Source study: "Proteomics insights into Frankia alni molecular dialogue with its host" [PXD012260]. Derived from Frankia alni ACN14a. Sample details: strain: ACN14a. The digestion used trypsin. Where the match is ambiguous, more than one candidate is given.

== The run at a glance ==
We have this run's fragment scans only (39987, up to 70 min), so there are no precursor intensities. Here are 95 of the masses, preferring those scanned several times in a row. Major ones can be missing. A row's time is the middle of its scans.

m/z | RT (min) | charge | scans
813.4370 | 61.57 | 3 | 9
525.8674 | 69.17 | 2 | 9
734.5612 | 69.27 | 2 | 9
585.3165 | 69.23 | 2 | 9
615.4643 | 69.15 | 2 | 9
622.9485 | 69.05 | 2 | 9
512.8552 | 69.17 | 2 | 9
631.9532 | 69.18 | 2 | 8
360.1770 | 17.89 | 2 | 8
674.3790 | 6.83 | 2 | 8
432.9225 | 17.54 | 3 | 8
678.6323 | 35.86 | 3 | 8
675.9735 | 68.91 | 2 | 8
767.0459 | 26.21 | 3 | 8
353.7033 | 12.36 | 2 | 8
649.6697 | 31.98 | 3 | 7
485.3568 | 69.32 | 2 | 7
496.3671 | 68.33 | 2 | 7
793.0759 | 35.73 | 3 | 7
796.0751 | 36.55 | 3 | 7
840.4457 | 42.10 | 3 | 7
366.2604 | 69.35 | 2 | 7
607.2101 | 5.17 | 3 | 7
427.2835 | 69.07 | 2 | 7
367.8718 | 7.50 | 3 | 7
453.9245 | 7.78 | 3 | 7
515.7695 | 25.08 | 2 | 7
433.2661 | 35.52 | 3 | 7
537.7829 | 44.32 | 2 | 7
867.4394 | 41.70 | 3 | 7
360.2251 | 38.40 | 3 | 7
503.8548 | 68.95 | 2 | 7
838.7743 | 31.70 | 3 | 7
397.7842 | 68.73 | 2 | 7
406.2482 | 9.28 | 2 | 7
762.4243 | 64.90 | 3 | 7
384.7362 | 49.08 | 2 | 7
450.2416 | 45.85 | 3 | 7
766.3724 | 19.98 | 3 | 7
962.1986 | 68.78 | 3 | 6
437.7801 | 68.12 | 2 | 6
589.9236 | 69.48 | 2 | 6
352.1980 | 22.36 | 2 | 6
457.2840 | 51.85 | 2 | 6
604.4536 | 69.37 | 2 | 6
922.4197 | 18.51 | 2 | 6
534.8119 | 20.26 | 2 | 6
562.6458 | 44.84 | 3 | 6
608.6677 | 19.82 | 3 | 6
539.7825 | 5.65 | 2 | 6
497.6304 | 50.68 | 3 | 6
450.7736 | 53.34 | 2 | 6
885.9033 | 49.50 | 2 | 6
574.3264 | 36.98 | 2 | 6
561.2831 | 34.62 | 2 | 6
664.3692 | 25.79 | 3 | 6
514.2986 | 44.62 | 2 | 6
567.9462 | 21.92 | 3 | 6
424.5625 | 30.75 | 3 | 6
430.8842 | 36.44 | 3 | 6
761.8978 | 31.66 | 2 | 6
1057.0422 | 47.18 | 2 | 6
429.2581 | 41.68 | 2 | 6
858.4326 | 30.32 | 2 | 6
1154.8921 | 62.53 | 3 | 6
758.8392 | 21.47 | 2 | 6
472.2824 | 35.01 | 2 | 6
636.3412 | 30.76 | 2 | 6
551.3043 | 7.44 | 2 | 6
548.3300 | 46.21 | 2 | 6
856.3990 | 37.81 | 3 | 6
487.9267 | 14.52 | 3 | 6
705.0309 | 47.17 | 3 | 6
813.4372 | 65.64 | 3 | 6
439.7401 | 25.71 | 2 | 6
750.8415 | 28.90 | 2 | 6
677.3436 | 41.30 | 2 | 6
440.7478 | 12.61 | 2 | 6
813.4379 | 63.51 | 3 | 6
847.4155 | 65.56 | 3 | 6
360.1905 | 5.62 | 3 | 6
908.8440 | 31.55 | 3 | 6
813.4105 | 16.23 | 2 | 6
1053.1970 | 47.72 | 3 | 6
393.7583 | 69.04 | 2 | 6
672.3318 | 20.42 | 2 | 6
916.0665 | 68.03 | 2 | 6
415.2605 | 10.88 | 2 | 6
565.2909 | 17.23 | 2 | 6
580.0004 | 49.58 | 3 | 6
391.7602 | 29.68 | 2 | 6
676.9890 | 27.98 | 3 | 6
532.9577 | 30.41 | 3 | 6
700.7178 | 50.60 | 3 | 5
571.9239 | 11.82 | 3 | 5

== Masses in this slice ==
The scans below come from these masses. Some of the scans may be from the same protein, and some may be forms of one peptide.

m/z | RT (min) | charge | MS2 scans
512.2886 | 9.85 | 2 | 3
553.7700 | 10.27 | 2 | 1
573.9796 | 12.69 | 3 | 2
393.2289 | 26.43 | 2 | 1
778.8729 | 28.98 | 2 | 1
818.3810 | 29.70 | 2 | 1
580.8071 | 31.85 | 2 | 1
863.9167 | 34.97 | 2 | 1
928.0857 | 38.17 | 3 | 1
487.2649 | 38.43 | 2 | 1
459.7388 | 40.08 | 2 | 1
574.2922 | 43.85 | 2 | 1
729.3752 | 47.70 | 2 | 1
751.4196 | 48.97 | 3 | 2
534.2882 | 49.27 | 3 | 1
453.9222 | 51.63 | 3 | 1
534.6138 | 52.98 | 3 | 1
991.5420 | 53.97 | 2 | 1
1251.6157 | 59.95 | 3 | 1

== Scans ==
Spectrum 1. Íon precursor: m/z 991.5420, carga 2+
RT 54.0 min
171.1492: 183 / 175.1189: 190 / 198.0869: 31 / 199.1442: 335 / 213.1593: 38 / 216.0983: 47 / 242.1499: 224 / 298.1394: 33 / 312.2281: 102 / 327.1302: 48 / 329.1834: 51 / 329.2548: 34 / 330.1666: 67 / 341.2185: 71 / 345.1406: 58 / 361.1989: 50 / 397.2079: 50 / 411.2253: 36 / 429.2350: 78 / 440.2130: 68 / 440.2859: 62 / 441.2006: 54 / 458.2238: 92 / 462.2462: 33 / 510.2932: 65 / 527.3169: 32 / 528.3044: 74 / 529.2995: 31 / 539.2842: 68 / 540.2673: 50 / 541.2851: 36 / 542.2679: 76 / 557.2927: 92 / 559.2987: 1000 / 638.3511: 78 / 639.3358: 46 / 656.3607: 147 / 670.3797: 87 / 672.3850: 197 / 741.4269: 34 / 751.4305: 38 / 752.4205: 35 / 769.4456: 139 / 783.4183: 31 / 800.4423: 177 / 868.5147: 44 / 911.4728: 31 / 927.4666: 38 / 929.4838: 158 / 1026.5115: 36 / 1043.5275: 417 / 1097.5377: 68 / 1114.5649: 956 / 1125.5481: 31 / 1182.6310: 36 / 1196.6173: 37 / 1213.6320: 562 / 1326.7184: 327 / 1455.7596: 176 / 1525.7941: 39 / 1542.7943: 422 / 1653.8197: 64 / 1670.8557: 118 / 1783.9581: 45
Peptide: VVIQSELVANEQLPTWR, 99%
Protein: Glycosyl transferase (FRAAL6633, Q0RBD0)
Ion assignments:
  171.1492 a2
  175.1189 y1
  198.0869 internal QS-H2O
  199.1442 b2
  213.1593 internal VI
  216.0983 internal QS
  242.1499 internal IQ
  312.2281 b3
  327.1302 internal QSE-H2O
  329.1834 internal IQS
  330.1666 internal SEL
  341.2185 internal VIQ
  345.1406 internal QSE
  361.1989 y2
  429.2350 internal SELV
  440.2859 b4
  458.2238 internal IQSE
  462.2462 y3
  510.2932 b5-NH3
  527.3169 b5
  541.2851 y4-H2O
  542.2679 y4-NH3
  559.2987 y4
  638.3511 b6-H2O
  639.3358 b6-NH3
  656.3607 b6
  672.3850 y5
  751.4305 b7-H2O
  752.4205 b7-NH3
  769.4456 b7
  783.4183 y6-NH3
  800.4423 y6
  868.5147 b8
  911.4728 y7-H2O
  929.4838 y7
  1043.5275 y8
  1097.5377 y9-NH3
  1114.5649 y9
  1182.6310 b11
  1196.6173 y10-NH3
  1213.6320 y10
  1326.7184 y11
  1455.7596 y12
  1542.7943 y13
  1653.8197 y14-NH3
  1670.8557 y14

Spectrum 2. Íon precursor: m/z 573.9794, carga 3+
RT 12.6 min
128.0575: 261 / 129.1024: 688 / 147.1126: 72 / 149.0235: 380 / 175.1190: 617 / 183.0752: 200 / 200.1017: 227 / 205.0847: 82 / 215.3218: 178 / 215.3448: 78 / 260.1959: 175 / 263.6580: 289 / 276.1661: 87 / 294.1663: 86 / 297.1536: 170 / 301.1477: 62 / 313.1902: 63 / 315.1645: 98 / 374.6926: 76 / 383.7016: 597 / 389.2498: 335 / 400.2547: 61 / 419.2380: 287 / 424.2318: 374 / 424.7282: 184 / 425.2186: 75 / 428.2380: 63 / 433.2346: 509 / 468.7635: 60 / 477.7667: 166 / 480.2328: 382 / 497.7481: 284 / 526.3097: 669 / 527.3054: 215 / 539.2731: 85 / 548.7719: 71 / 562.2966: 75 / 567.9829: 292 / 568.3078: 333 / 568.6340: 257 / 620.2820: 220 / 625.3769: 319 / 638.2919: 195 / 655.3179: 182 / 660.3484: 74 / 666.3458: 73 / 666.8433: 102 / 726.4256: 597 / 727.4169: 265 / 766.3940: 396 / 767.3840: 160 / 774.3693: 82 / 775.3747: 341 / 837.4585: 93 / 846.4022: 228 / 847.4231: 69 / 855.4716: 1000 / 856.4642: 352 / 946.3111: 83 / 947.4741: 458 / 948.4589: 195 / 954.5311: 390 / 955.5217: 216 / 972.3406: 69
Peptide: HRADGTKVETVHITR, 99%
Protein: Glycosyl transferase (FRAAL6633, Q0RBD0)
Ion assignments:
  175.1190 y1
  263.6580 y4(2+)
  276.1661 y2
  294.1663 b2
  313.1902 y5(2+)
  374.6926 b7-H2O(2+)
  383.7016 b7(2+)
  389.2498 y3
  419.2380 y7-H2O(2+)
  424.2318 b8-H2O(2+)
  424.7282 b8-NH3(2+)
  428.2380 y7(2+)
  433.2346 b8(2+)
  468.7635 y8-H2O(2+)
  477.7667 y8(2+)
  480.2328 b4
  497.7481 b9(2+)
  526.3097 y4
  539.2731 b10-H2O(2+)
  567.9829 prec-H2O(3+)
  568.3078 prec-NH3(3+)
  620.2820 b6-H2O
  625.3769 y5
  638.2919 b6
  666.3458 b12(2+)
  666.8433 b12(2+)+i
  726.4256 y6
  766.3940 b7
  837.4585 y7-H2O
  855.4716 y7
  954.5311 y8

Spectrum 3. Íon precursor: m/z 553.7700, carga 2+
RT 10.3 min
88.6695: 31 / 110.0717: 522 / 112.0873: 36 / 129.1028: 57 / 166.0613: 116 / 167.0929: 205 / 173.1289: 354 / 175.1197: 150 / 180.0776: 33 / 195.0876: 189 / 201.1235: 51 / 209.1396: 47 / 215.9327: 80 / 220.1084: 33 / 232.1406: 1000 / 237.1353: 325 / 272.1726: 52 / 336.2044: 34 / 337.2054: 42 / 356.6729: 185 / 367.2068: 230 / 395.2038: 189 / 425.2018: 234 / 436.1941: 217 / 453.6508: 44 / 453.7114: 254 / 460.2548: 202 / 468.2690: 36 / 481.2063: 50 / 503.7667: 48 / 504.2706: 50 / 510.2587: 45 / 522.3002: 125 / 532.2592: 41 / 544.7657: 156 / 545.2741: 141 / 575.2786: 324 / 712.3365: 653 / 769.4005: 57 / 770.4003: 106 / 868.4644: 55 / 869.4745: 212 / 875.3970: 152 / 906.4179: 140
Peptide: SLGHHDLDGR, 99%
Protein: Glycosyl transferase (FRAAL6633, Q0RBD0)
Ion assignments:
  110.0717 imm(H)
  112.0873 imm(R-NH3)
  167.0929 internal GH-CO
  173.1289 a2
  175.1197 y1
  195.0876 internal GH
  201.1235 b2
  232.1406 y2
  356.6729 y6(2+)
  367.2068 a4
  395.2038 b4
  425.2018 y7(2+)
  453.7114 y8(2+)
  460.2548 y4
  481.2063 internal HDLD
  504.2706 a5
  510.2587 y9(2+)
  532.2592 b5
  544.7657 prec-H2O(2+)
  575.2786 y5
  712.3365 y6
  875.3970 b8
  906.4179 y8

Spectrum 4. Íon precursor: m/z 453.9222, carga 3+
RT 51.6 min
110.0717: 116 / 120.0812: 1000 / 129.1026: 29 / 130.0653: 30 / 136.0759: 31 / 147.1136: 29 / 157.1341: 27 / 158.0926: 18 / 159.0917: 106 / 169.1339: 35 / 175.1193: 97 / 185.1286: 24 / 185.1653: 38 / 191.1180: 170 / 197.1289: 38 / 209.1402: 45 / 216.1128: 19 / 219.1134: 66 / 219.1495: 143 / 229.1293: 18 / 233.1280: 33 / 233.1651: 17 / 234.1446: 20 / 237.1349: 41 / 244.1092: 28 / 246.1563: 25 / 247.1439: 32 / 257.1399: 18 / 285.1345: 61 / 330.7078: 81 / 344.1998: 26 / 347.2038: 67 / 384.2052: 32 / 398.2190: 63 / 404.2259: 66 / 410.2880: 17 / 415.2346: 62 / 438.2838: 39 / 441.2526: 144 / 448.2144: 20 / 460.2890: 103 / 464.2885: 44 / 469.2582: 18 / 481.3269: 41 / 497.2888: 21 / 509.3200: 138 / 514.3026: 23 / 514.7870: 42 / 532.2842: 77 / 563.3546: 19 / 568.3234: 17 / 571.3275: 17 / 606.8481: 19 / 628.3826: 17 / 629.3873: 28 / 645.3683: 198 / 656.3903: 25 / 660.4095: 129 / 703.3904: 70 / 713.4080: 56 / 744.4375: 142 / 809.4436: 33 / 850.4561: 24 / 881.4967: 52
Peptide: FALFHVLQSAAR, 99%
Protein: Glycosyl transferase (FRAAL6633, Q0RBD0)
Ion assignments:
  110.0717 imm(H)
  120.0812 imm(F)
  157.1341 internal AL-CO
  158.0926 y1-NH3
  175.1193 y1
  185.1286 internal AL
  191.1180 a2
  209.1402 internal HV-CO
  219.1134 b2
  229.1293 y2-NH3
  237.1349 internal HV
  246.1563 y2
  257.1399 internal FH-CO
  285.1345 internal FH
  384.2052 internal FHV
  398.2190 internal LFH
  404.2259 y4
  441.2526 y8(2+)
  469.2582 internal ALFH
  497.2888 internal LFHV
  514.7870 y9(2+)
  532.2842 y5
  571.3275 y10(2+)
  606.8481 y11(2+)
  645.3683 y6
  744.4375 y7
  881.4967 y8
Probably mixed in: RAPIAFGWLTAR, charge 3, m/z 453.59; its peaks: y3 347.2038, b4 438.2838, y4 460.2890, b5 509.3200, b6 656.3903, y6 703.3904, b7 713.4080, y7 850.4561

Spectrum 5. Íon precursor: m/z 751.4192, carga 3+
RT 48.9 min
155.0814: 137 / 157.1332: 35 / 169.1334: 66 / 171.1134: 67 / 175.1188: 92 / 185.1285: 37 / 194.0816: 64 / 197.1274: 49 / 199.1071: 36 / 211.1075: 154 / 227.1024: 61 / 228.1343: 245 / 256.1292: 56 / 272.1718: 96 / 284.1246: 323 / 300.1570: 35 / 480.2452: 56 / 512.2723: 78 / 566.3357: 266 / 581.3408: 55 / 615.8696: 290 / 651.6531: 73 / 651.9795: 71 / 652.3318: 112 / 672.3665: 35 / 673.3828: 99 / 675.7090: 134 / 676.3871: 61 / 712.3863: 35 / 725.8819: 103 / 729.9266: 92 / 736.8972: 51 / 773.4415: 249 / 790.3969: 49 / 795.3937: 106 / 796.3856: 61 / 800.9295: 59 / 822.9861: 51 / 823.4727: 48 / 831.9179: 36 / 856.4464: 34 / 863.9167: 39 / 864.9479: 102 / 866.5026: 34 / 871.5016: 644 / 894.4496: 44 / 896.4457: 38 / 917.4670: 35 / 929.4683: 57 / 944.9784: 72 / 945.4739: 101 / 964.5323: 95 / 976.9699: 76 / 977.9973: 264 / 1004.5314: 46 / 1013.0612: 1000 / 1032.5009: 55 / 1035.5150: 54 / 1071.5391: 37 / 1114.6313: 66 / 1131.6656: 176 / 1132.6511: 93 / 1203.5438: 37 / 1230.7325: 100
Peptide: VQPGEPVSLDVPPAPVLERPR, 99%
Protein: Glycosyl transferase (FRAAL6633, Q0RBD0)
Ion assignments:
  155.0814 internal PG
  169.1334 internal PV-CO
  175.1188 y1
  197.1274 internal PV
  199.1071 internal EP-CO
  211.1075 b2-NH3
  227.1024 internal EP
  228.1343 b2
  272.1718 y2
  284.1246 internal PGE
  480.2452 internal PGEPV
  512.2723 internal PVSLD
  566.3357 y10(2+)
  615.8696 y11(2+)
  673.3828 y12(2+)
  675.7090 y19(3+)
  729.9266 y13(2+)
  773.4415 y14(2+)
  871.5016 y16(2+)
  964.5323 y18(2+)
  1013.0612 y19(2+)
  1114.6313 y10-NH3
  1131.6656 y10
  1230.7325 y11

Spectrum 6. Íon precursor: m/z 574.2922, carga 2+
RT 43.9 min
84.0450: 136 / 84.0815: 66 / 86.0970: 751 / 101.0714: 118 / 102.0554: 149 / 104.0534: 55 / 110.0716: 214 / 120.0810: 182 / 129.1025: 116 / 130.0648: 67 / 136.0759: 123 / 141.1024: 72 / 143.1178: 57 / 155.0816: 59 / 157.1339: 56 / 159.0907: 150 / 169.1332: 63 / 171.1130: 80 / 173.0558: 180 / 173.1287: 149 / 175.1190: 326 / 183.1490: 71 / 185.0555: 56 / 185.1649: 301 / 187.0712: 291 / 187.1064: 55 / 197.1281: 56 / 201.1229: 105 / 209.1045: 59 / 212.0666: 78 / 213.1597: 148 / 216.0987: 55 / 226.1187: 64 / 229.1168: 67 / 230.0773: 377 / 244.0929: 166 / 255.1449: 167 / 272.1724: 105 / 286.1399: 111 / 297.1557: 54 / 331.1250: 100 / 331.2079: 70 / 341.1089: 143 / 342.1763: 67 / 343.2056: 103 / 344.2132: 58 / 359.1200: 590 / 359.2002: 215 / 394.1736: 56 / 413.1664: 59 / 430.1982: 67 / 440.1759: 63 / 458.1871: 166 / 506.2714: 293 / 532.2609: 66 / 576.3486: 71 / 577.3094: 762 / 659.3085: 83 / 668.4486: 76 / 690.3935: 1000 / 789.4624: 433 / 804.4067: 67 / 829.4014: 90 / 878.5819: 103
Peptide: DGGEVIAFSPR, 99%
Protein: Glycosyl transferase (FRAAL6633, Q0RBD0)
Ion assignments:
  84.0450 imm(E-H2O)
  86.0970 imm(L/I)
  102.0554 imm(E)
  120.0810 imm(F)
  173.0558 b2
  175.1190 y1
  185.1649 internal VI-CO
  187.0712 internal GE
  201.1229 internal EV-CO
  212.0666 b3-H2O
  213.1597 internal VI
  229.1168 internal EV
  230.0773 b3
  244.0929 internal GGE
  255.1449 y2-NH3
  272.1724 y2
  286.1399 internal GEV
  331.1250 a4
  341.1089 b4-H2O
  342.1763 y3-NH3
  359.1200 b4
  359.2002 y3
  440.1759 b5-H2O
  458.1871 b5
  506.2714 y4
  577.3094 y5
  690.3935 y6
  789.4624 y7

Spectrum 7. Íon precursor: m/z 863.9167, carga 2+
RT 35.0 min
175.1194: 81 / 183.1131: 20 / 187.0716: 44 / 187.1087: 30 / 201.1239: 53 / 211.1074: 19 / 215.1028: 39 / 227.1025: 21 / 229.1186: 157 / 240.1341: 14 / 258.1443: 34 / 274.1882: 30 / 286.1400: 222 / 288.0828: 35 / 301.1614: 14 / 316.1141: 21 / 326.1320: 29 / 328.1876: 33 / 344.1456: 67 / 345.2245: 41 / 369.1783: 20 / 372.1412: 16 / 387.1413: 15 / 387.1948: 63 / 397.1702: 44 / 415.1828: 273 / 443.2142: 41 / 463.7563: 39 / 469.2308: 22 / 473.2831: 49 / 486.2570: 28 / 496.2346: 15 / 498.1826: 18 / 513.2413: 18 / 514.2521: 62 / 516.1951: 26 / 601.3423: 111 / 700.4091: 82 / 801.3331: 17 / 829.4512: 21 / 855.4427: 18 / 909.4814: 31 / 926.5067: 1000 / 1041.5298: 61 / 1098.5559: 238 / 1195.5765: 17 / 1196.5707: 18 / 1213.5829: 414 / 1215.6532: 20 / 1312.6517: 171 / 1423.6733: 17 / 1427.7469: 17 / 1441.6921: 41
Peptide: ADVEVDGDPEVQQAVR, 99%
Protein: Glycosyl transferase (FRAAL6633, Q0RBD0)
Ion assignments:
  175.1194 y1
  187.0716 b2
  187.1087 internal DV-CO
  201.1239 internal VE-CO
  211.1074 internal VE-H2O
  215.1028 internal DV
  227.1025 internal PE
  229.1186 internal VE
  258.1443 a3
  274.1882 y2
  286.1400 b3
  288.0828 internal DGD
  328.1876 internal VEV
  344.1456 internal DVE
  345.2245 y3
  397.1702 b4-H2O
  415.1828 b4
  443.2142 internal DVEV
  463.7563 y8(2+)
  473.2831 y4
  486.2570 a5
  514.2521 b5
  601.3423 y5
  700.4091 y6
  801.3331 b8
  829.4512 y7
  909.4814 y8-NH3
  926.5067 y8
  1041.5298 y9
  1098.5559 y10
  1195.5765 y11-H2O
  1196.5707 y11-H2O+i
  1213.5829 y11
  1312.6517 y12
  1423.6733 y13-H2O
  1441.6921 y13

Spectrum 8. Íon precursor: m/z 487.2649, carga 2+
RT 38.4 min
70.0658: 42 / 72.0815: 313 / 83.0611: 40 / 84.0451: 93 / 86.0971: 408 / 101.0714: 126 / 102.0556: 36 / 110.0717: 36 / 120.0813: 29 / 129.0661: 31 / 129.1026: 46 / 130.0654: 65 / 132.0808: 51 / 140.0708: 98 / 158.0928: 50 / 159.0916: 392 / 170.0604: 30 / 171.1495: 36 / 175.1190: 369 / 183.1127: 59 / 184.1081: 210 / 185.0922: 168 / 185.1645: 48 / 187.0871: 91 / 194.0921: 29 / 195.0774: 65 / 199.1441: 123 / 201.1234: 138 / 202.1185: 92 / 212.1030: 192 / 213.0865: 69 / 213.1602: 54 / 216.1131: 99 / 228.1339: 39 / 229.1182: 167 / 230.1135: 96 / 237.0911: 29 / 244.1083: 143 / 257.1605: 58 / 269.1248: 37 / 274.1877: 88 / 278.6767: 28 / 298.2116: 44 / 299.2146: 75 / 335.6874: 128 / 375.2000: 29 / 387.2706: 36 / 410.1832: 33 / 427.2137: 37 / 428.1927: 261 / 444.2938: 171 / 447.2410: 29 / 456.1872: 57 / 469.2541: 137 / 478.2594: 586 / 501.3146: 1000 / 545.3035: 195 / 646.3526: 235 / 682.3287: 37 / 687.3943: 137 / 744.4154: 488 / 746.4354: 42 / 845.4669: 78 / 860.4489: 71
Peptide: QTGWGGLVR, 99%
Protein: Glycosyl transferase (FRAAL6633, Q0RBD0)
Ion assignments:
  72.0815 imm(V)
  84.0451 imm(Q-NH3)
  86.0971 imm(L/I)
  101.0714 a1
  158.0928 y1-NH3
  159.0916 imm(W)
  175.1190 y1
  185.1645 internal LV-CO
  202.1185 a2
  212.1030 b2-H2O
  213.0865 b2-NH3
  213.1602 internal LV
  216.1131 internal GW-CO
  228.1339 internal GGL
  230.1135 b2
  244.1083 internal GW
  257.1605 y2-NH3
  269.1248 b3-H2O
  274.1877 y2
  335.6874 y6-NH3(2+)
  387.2706 y3
  444.2938 y4
  456.1872 b4-NH3
  478.2594 prec-H2O(2+)
  501.3146 y5
  682.3287 b7-H2O
  687.3943 y6
  744.4154 y7
  845.4669 y8
Probably mixed in: LDVTGLAER, charge 2, m/z 487.27; its peaks: b2 229.1182, y3 375.2000, y5 545.3035, y6 646.3526, y8 860.4489

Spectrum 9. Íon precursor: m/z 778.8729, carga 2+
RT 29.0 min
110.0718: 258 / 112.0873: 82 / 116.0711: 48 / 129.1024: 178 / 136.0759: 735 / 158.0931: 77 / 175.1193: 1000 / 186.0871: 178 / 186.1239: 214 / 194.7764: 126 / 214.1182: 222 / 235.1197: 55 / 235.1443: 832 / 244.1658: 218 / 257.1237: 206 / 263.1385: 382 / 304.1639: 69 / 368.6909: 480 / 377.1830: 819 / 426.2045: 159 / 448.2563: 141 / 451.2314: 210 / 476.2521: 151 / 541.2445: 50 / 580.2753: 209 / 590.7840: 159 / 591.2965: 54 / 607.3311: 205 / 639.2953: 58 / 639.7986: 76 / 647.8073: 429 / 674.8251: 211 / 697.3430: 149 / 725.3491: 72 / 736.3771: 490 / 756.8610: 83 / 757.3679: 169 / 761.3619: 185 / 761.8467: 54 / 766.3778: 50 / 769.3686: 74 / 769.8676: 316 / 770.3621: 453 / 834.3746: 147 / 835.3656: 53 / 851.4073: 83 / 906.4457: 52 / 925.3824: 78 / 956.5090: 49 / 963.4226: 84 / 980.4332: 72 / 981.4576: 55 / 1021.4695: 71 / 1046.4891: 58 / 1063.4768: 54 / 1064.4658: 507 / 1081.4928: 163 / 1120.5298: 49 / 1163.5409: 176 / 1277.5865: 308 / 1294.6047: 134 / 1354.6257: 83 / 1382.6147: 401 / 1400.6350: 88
Peptide: YVNVTEDERFER, 99%
Protein: Glycosyl transferase (FRAAL6633, Q0RBD0)
Ion assignments:
  112.0873 imm(R-NH3)
  136.0759 imm(Y)
  158.0931 y1-NH3
  175.1193 y1
  186.1239 internal VN-CO
  214.1182 internal VN
  235.1443 a2
  263.1385 b2
  304.1639 y2
  377.1830 b3
  426.2045 y6(2+)
  448.2563 a4
  451.2314 y3
  476.2521 b4
  541.2445 y8(2+)
  590.7840 y9(2+)
  607.3311 y4
  639.2953 y10-NH3(2+)
  639.7986 y10-NH3(2+)+i
  647.8073 y10(2+)
  697.3430 y11(2+)
  736.3771 y5
  769.8676 prec-H2O(2+)
  770.3621 prec-NH3(2+)
  834.3746 y6-NH3
  851.4073 y6
  963.4226 y7-NH3
  980.4332 y7
  1063.4768 y8-H2O
  1064.4658 y8-NH3
  1081.4928 y8
  1163.5409 y9-NH3
  1277.5865 y10-NH3
  1294.6047 y10
  1354.6257 a11
  1382.6147 b11

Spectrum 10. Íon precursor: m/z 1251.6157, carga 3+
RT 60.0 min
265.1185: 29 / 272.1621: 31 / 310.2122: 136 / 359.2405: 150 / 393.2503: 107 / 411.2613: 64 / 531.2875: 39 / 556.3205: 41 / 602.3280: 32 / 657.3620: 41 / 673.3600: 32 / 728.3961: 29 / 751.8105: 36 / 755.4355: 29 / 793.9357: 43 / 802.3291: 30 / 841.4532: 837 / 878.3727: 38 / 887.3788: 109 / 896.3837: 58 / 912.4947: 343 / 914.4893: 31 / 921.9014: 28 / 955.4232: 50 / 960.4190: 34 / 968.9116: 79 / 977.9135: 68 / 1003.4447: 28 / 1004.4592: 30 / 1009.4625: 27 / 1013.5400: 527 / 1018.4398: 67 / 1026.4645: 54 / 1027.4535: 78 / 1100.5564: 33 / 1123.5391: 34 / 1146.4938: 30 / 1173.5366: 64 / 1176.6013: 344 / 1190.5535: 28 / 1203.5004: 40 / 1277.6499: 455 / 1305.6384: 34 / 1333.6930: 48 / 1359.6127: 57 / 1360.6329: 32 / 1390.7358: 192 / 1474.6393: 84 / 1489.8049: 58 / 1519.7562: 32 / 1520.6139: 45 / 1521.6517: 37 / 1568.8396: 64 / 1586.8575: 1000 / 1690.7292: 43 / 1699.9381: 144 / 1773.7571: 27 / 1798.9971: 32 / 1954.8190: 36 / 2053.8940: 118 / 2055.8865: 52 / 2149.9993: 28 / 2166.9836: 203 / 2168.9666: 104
Peptide: GLTGPGYDGHAFWDSETYVLPVLTYTAPAAAGDALR, 99%
Protein: Glycosyl transferase (FRAAL6633, Q0RBD0)
Ion assignments:
  265.1185 internal TY
  272.1621 b3
  310.2122 internal VLP
  359.2405 y3
  411.2613 internal PVLT
  531.2875 y5
  602.3280 y6
  673.3600 y7
  793.9357 y16(2+)
  841.4532 y9
  887.3788 b17-H2O(2+)
  896.3837 b17(2+)
  912.4947 y10
  955.4232 b10
  968.9116 b18-H2O(2+)
  977.9135 b18(2+)
  1013.5400 y11
  1018.4398 b19-H2O(2+)
  1026.4645 b11
  1027.4535 b19(2+)
  1173.5366 b12
  1176.6013 y12
  1277.6499 y13
  1359.6127 b13
  1390.7358 y14
  1474.6393 b14
  1489.8049 y15
  1568.8396 y16-H2O
  1586.8575 y16
  1690.7292 b16
  1699.9381 y17
  1773.7571 b17-H2O
  1798.9971 y18
  1954.8190 b18
  2053.8940 b19
  2166.9836 b20

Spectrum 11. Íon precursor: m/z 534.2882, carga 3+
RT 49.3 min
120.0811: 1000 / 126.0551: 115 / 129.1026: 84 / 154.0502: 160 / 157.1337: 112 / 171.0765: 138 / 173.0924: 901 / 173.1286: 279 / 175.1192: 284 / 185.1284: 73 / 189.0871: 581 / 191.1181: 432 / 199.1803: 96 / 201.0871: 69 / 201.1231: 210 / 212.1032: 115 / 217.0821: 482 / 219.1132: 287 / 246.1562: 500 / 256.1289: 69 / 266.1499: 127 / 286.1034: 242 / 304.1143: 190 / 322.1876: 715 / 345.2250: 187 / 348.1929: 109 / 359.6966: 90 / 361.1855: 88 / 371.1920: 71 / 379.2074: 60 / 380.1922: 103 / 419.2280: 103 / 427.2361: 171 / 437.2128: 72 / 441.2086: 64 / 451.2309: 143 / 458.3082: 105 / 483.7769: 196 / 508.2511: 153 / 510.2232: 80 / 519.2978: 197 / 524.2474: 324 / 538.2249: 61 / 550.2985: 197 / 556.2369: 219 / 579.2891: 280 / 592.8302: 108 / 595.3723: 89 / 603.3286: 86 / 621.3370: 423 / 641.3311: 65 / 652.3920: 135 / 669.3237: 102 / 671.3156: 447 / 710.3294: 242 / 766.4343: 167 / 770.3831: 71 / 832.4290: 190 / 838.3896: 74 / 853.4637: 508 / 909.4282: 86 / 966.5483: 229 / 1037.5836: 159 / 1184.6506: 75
Peptide: SESLFALSNGHIGLR, 99%
Protein: Glycosyl transferase (FRAAL6633, Q0RBD0)
Ion assignments:
  120.0811 imm(F)
  175.1192 y1
  189.0871 a2
  217.0821 b2
  286.1034 b3-H2O
  304.1143 b3
  345.2250 y3
  348.1929 internal SLF
  419.2280 internal SLFA
  427.2361 y8(2+)
  458.3082 y4
  483.7769 y9(2+)
  519.2978 y10(2+)
  592.8302 y11(2+)
  595.3723 y5
  652.3920 y6
  766.4343 y7
  853.4637 y8
  966.5483 y9
  1037.5836 y10
  1184.6506 y11
Probably mixed in: ELHAVAPNVFSDFR, charge 3, m/z 534.60; its peaks: y2 322.1876, b3 380.1922, y3 437.2128, b4 451.2309, y4 524.2474, b5 550.2985, b6 621.3370, y5 671.3156, y6 770.3831, b8 832.4290

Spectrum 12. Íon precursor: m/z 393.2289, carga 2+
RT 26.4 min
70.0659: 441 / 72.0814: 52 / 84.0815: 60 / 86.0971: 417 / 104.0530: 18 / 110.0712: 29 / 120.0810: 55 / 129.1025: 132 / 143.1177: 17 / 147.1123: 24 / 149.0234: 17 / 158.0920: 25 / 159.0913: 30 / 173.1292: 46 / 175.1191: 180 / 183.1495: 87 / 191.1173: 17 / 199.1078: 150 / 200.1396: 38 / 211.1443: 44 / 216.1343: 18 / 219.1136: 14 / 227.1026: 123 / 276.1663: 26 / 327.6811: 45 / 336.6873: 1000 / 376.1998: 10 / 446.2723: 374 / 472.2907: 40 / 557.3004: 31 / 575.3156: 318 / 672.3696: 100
Peptide: LPEGLTR, 99%
Protein: Glycosyl transferase (FRAAL6633, Q0RBD0)
Ion assignments:
  70.0659 imm(P)
  86.0971 imm(L/I)
  158.0920 y1-NH3
  175.1191 y1
  183.1495 a2
  199.1078 internal PE-CO
  211.1443 b2
  227.1026 internal PE
  276.1663 y2
  327.6811 y6-H2O(2+)
  336.6873 y6(2+)
  446.2723 y4
  557.3004 y5-H2O
  575.3156 y5
  672.3696 y6

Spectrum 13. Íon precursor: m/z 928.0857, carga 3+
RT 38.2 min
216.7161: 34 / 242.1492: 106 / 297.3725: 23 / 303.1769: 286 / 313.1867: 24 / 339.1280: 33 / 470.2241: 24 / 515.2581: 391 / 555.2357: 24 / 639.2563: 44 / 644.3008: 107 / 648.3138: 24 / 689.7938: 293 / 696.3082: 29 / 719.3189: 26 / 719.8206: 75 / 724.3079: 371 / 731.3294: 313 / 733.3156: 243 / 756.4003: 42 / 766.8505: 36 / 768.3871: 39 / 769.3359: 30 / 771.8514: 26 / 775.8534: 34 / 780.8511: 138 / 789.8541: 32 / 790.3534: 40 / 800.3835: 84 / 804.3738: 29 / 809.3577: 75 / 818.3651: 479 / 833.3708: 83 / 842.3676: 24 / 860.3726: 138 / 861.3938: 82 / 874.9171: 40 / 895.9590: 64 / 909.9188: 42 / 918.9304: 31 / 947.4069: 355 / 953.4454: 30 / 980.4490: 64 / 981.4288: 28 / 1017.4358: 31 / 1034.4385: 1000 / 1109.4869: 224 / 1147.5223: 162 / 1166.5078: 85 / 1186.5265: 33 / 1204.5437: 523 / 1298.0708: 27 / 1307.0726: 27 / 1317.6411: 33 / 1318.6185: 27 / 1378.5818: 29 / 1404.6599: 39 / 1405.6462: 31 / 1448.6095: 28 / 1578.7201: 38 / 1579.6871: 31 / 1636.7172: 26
Peptide: VAAAMDHHFEGPDSLGISSESEPDAGR, 99%
Protein: Glycosyl transferase (FRAAL6633, Q0RBD0)
Ion assignments:
  242.1492 b3
  303.1769 y3
  313.1867 b4
  470.2241 internal PDSLG
  515.2581 y5
  644.3008 y6
  689.7938 b13(2+)
  696.3082 b7
  724.3079 b14-H2O(2+)
  731.3294 y7
  733.3156 b14(2+)
  780.8511 b15-H2O(2+)
  789.8541 b15(2+)
  790.3534 b15(2+)+i
  809.3577 b16-H2O(2+)
  818.3651 b16(2+)
  833.3708 b8
  842.3676 y8-H2O
  860.3726 y8
  874.9171 b17(2+)
  947.4069 y9
  980.4490 b9
  1034.4385 y10
  1109.4869 b10
  1147.5223 y11
  1166.5078 b11
  1186.5265 y12-H2O
  1204.5437 y12
  1298.0708 y25-NH3(2+)
  1317.6411 y13
  1378.5818 b13
  1404.6599 y14
  1578.7201 b15

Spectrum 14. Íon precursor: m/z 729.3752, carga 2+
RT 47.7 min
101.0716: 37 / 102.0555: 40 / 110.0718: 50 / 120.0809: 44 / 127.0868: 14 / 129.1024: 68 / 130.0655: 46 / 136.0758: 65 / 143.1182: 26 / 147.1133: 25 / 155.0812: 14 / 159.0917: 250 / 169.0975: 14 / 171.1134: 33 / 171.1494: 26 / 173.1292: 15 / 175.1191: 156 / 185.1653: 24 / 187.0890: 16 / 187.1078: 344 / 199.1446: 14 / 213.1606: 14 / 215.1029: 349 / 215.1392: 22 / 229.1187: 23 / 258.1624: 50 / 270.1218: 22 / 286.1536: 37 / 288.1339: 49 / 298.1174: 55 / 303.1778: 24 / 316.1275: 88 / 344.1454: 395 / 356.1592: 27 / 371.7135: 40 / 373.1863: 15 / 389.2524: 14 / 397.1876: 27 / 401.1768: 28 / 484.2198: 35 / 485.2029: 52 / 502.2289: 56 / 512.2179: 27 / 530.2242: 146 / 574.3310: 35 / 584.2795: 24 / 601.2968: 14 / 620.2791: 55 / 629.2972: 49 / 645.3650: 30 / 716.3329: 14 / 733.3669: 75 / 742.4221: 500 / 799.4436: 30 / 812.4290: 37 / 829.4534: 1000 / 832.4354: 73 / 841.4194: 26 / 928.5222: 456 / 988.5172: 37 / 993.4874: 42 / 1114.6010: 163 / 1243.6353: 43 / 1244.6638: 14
Peptide: DVEWVSPAGQTIR, 99%
Protein: Glycosyl transferase (FRAAL6633, Q0RBD0)
Ion assignments:
  101.0716 imm(Q)
  102.0555 imm(E)
  159.0917 imm(W)
  169.0975 internal PA
  175.1191 y1
  187.1078 a2
  215.1029 b2
  215.1392 internal TI
  229.1187 internal VE
  258.1624 internal WV-CO
  286.1536 internal WV
  288.1339 internal EW-CO
  298.1174 internal EW-H2O
  316.1275 internal EW
  344.1454 b3
  371.7135 y7(2+)
  373.1863 internal WVS
  389.2524 y3
  502.2289 a4
  512.2179 b4-H2O
  530.2242 b4
  574.3310 y5
  601.2968 a5
  629.2972 b5
  645.3650 y6
  742.4221 y7
  812.4290 y8-NH3
  829.4534 y8
  928.5222 y9
  1114.6010 y10
  1243.6353 y11

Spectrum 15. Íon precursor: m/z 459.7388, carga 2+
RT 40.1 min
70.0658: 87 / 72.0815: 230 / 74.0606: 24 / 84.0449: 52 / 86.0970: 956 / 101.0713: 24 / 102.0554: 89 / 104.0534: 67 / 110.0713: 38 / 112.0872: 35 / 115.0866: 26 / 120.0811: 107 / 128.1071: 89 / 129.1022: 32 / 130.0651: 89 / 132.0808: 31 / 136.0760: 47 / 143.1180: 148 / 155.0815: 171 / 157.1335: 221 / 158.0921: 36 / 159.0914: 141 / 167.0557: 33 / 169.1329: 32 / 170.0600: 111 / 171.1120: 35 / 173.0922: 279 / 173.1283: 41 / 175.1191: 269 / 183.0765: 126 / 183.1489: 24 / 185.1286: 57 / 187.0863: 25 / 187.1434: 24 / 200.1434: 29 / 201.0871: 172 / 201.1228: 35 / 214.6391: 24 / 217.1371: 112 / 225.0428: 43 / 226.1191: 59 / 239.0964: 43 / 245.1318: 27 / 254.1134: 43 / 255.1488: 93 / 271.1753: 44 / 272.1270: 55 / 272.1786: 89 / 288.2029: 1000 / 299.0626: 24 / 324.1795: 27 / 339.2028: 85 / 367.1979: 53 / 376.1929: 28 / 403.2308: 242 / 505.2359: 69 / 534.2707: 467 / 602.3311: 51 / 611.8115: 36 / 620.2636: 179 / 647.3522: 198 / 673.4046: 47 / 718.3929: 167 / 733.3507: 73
Peptide: EAALMDLR, 99%
Protein: Glycosyl transferase (FRAAL6633, Q0RBD0)
Ion assignments:
  84.0449 imm(E-H2O)
  86.0970 imm(L/I)
  102.0554 a1
  104.0534 imm(M)
  112.0872 imm(R-NH3)
  157.1335 internal AL-CO
  158.0921 y1-NH3
  173.0922 a2
  175.1191 y1
  183.0765 b2-H2O
  185.1286 internal AL
  201.0871 b2
  217.1371 internal LM-CO
  245.1318 internal LM
  254.1134 b3-H2O
  271.1753 y2-NH3
  272.1270 b3
  288.2029 y2
  324.1795 y5(2+)
  367.1979 b4-H2O
  403.2308 y3
  534.2707 y4
  647.3522 y5
  718.3929 y6

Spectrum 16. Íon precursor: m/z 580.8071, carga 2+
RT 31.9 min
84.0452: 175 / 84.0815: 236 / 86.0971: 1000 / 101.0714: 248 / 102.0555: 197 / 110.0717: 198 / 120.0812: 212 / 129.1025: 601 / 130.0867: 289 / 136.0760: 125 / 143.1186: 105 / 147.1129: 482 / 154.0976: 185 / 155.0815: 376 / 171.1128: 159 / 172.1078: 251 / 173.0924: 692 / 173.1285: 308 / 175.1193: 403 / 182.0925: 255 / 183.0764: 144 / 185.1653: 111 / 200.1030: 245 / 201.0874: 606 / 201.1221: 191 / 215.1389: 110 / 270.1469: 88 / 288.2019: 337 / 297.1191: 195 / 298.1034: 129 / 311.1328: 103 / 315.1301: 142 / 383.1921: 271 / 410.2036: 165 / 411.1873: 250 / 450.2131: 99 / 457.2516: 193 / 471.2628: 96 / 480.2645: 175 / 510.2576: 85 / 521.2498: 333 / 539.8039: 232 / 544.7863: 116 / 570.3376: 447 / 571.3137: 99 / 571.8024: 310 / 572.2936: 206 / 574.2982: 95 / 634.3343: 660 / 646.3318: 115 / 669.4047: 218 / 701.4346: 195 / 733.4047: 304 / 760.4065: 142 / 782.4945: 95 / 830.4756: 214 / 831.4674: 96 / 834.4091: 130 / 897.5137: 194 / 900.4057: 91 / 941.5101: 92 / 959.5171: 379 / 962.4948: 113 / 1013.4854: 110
Peptide: QADLVLAM(ox)QR, 99%
Protein: Glycosyl transferase (FRAAL6633, Q0RBD0)
Ion assignments:
  84.0452 imm(Q-NH3)
  86.0971 imm(L/I)
  101.0714 a1
  172.1078 a2
  175.1193 y1
  182.0925 b2-H2O
  183.0764 b2-NH3
  200.1030 b2
  297.1191 b3-H2O
  298.1034 b3-NH3
  315.1301 b3
  410.2036 b4-H2O
  411.1873 b4-NH3
  450.2131 y3
  457.2516 y4-CH4SO
  510.2576 b5-NH3
  521.2498 y4
  570.3376 y5-CH4SO
  571.8024 prec-H2O(2+)
  572.2936 prec-NH3(2+)
  634.3343 y5
  669.4047 y6-CH4SO
  733.4047 y6
  897.5137 y8-CH4SO

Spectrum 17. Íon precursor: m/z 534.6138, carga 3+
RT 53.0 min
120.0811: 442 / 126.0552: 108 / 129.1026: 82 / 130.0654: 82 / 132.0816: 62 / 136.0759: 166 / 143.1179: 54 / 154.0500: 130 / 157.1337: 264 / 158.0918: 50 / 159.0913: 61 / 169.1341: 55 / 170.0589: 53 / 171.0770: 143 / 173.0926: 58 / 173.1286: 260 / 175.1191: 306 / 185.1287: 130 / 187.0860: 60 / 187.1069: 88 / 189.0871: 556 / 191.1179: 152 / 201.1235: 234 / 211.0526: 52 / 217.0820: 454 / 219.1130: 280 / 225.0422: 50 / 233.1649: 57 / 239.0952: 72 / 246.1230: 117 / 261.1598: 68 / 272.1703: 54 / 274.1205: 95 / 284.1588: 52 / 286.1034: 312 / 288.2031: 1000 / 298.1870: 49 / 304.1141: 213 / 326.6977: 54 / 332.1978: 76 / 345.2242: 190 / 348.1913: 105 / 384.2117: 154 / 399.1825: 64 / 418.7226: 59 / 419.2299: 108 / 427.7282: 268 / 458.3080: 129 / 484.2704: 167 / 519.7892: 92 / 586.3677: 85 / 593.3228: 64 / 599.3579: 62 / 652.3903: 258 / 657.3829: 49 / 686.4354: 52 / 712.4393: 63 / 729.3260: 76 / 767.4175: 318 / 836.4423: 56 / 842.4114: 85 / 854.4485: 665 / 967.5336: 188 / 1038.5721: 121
Relative to scan 11, this peptide measures about 0.98 Da heavier. Recurring here: that scan's b2, b3, y1, y3, y4 and y6. Shifted by that mass, divided by the ion's charge: that scan's y7 to 767.4175, y8 to 854.4485, y8(2+) to 427.7282, y9 to 967.5336, y9(2+) to 484.2704.
Peptide: SESLFALSN(deam)GHIGLR, 99%
Protein: Glycosyl transferase (FRAAL6633, Q0RBD0)
Ion assignments:
  120.0811 imm(F)
  157.1337 internal AL-CO
  158.0918 y1-NH3
  173.1286 internal SL-CO
  175.1191 y1
  185.1287 internal AL
  189.0871 a2
  191.1179 internal FA-CO
  201.1235 internal SL
  217.0820 b2
  219.1130 internal FA
  233.1649 internal LF-CO
  261.1598 internal LF
  286.1034 b3-H2O
  288.2031 y2
  298.1870 y5(2+)
  304.1141 b3
  326.6977 y6(2+)
  332.1978 internal LFA
  345.2242 y3
  348.1913 internal SLF
  384.2117 y7(2+)
  418.7226 y8-H2O(2+)
  419.2299 internal SLFA
  427.7282 y8(2+)
  458.3080 y4
  484.2704 y9(2+)
  519.7892 y10(2+)
  593.3228 y11(2+)
  652.3903 y6
  767.4175 y7
  836.4423 y8-H2O
  854.4485 y8
  967.5336 y9
  1038.5721 y10

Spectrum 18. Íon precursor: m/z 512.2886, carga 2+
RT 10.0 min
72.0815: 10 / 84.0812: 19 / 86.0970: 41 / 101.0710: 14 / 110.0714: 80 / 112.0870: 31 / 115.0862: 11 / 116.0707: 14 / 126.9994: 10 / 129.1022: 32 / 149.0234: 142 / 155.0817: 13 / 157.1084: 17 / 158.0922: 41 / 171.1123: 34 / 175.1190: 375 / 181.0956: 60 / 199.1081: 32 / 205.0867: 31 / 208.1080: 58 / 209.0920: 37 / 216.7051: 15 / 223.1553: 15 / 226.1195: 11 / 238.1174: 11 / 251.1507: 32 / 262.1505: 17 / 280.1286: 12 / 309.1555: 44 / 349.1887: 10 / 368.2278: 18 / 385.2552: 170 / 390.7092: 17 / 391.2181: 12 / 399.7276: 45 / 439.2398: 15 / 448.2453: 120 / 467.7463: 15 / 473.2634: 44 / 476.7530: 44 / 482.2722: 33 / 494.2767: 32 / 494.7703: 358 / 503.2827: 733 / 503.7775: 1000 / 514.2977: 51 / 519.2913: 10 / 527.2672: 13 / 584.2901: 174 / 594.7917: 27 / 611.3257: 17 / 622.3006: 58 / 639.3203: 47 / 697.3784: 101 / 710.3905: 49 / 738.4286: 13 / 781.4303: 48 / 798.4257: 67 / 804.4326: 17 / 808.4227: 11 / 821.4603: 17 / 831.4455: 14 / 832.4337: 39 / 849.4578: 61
Peptide: QPAGREPLR, 98%
Protein: Glycosyl transferase (FRAAL6633, Q0RBD0)
Ion assignments:
  86.0970 imm(L/I)
  101.0710 a1
  112.0870 imm(R-NH3)
  157.1084 y1-H2O
  158.0922 y1-NH3
  175.1190 y1
  208.1080 b2-H2O
  209.0920 b2-NH3
  226.1195 b2
  280.1286 b3-NH3
  368.2278 y3-NH3
  385.2552 y3
  391.2181 y7-NH3(2+)
  399.7276 y7(2+)
  503.2827 prec-H2O(2+)
  503.7775 prec-NH3(2+)
  514.2977 y4
  611.3257 a6
  639.3203 b6
  710.3905 y6-NH3
  781.4303 y7-NH3
  821.4603 a8
  831.4455 b8-H2O
  832.4337 b8-NH3
  849.4578 b8
Probably mixed in: AGPTLGQHSR, charge 2, m/z 512.27; its peaks: y2 262.1505, y4 527.2672, y5 584.2901, y6 697.3784, y7 798.4257

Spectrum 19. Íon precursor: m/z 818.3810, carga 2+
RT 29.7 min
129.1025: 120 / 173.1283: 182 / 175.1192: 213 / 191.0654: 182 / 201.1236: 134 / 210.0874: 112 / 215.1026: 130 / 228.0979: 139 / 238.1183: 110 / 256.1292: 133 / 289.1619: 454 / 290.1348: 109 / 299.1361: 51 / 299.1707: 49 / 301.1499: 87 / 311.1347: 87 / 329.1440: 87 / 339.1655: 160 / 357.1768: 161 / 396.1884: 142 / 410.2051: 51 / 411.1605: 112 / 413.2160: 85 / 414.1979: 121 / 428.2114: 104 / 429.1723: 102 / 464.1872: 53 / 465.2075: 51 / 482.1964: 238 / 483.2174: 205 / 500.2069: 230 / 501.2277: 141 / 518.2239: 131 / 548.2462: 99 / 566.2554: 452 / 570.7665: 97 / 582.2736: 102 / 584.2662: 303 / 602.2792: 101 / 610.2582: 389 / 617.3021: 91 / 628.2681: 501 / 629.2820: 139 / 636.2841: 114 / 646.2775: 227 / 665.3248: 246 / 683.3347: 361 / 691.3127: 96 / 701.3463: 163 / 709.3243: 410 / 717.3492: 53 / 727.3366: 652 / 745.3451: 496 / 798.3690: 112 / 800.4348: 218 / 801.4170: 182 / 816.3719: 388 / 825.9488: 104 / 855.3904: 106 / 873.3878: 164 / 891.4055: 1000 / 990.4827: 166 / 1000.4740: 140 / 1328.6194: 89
Peptide: GGSGSTAGAVPSATGSTVDG, 90%
Protein: Glycosyl transferase (FRAAL6633, Q0RBD0)
Ion assignments:
  191.0654 y2
  238.1183 internal PSA-H2O
  256.1292 internal PSA
  290.1348 y3
  299.1707 internal AGAV
  301.1499 internal TAGA
  357.1768 internal PSAT
  414.1979 internal PSATG
  429.1723 b6-H2O
  500.2069 b7-H2O
  501.2277 internal PSATGS
  518.2239 b7
  628.2681 b9-H2O
  636.2841 y7
  646.2775 b9
  717.3492 a10
  727.3366 b10-H2O
  745.3451 b10
  873.3878 y10-H2O
  891.4055 y10
  990.4827 y11
  1000.4740 b13
  1328.6194 b17-H2O

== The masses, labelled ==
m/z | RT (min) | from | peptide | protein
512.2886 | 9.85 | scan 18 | QPAGREPLR | Glycosyl transferase (Q0RBD0)
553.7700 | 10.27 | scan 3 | SLGHHDLDGR | Glycosyl transferase (Q0RBD0)
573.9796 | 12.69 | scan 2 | HRADGTKVETVHITR | Glycosyl transferase (Q0RBD0)
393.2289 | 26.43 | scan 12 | LPEGLTR | Glycosyl transferase (Q0RBD0)
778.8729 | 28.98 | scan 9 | YVNVTEDERFER | Glycosyl transferase (Q0RBD0)
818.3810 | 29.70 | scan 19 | GGSGSTAGAVPSATGSTVDG | Glycosyl transferase (Q0RBD0)
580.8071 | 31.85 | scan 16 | QADLVLAM(ox)QR | Glycosyl transferase (Q0RBD0)
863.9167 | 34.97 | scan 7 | ADVEVDGDPEVQQAVR | Glycosyl transferase (Q0RBD0)
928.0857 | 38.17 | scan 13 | VAAAMDHHFEGPDSLGISSESEPDAGR | Glycosyl transferase (Q0RBD0)
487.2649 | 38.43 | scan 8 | QTGWGGLVR | Glycosyl transferase (Q0RBD0)
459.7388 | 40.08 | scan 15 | EAALMDLR | Glycosyl transferase (Q0RBD0)
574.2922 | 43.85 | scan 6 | DGGEVIAFSPR | Glycosyl transferase (Q0RBD0)
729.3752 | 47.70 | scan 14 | DVEWVSPAGQTIR | Glycosyl transferase (Q0RBD0)
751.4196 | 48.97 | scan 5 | VQPGEPVSLDVPPAPVLERPR | Glycosyl transferase (Q0RBD0)
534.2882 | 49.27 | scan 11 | SESLFALSNGHIGLR | Glycosyl transferase (Q0RBD0)
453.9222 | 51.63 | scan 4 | FALFHVLQSAAR | Glycosyl transferase (Q0RBD0)
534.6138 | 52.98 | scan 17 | SESLFALSN(deam)GHIGLR | Glycosyl transferase (Q0RBD0)
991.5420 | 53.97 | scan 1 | VVIQSELVANEQLPTWR | Glycosyl transferase (Q0RBD0)
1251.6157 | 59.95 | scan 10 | GLTGPGYDGHAFWDSETYVLPVLTYTAPAAAGDALR | Glycosyl transferase (Q0RBD0)

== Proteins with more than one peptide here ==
- Scans 1, 2, 3, 4, 5, 6, 7, 8, 9, 10, 11, 12, 13, 14, 15, 16, 17, 18 and 19: 18 peptides of Glycosyl transferase (FRAAL6633, Q0RBD0). These scans cover residues 27-41, 124-136, 166-182, 200-214, 220-246, 291-299, 312-339, 349-384, 441-452, 468-477, 593-602, 653-660, 691-708, 750-779 and 834-853 of its 853 residues.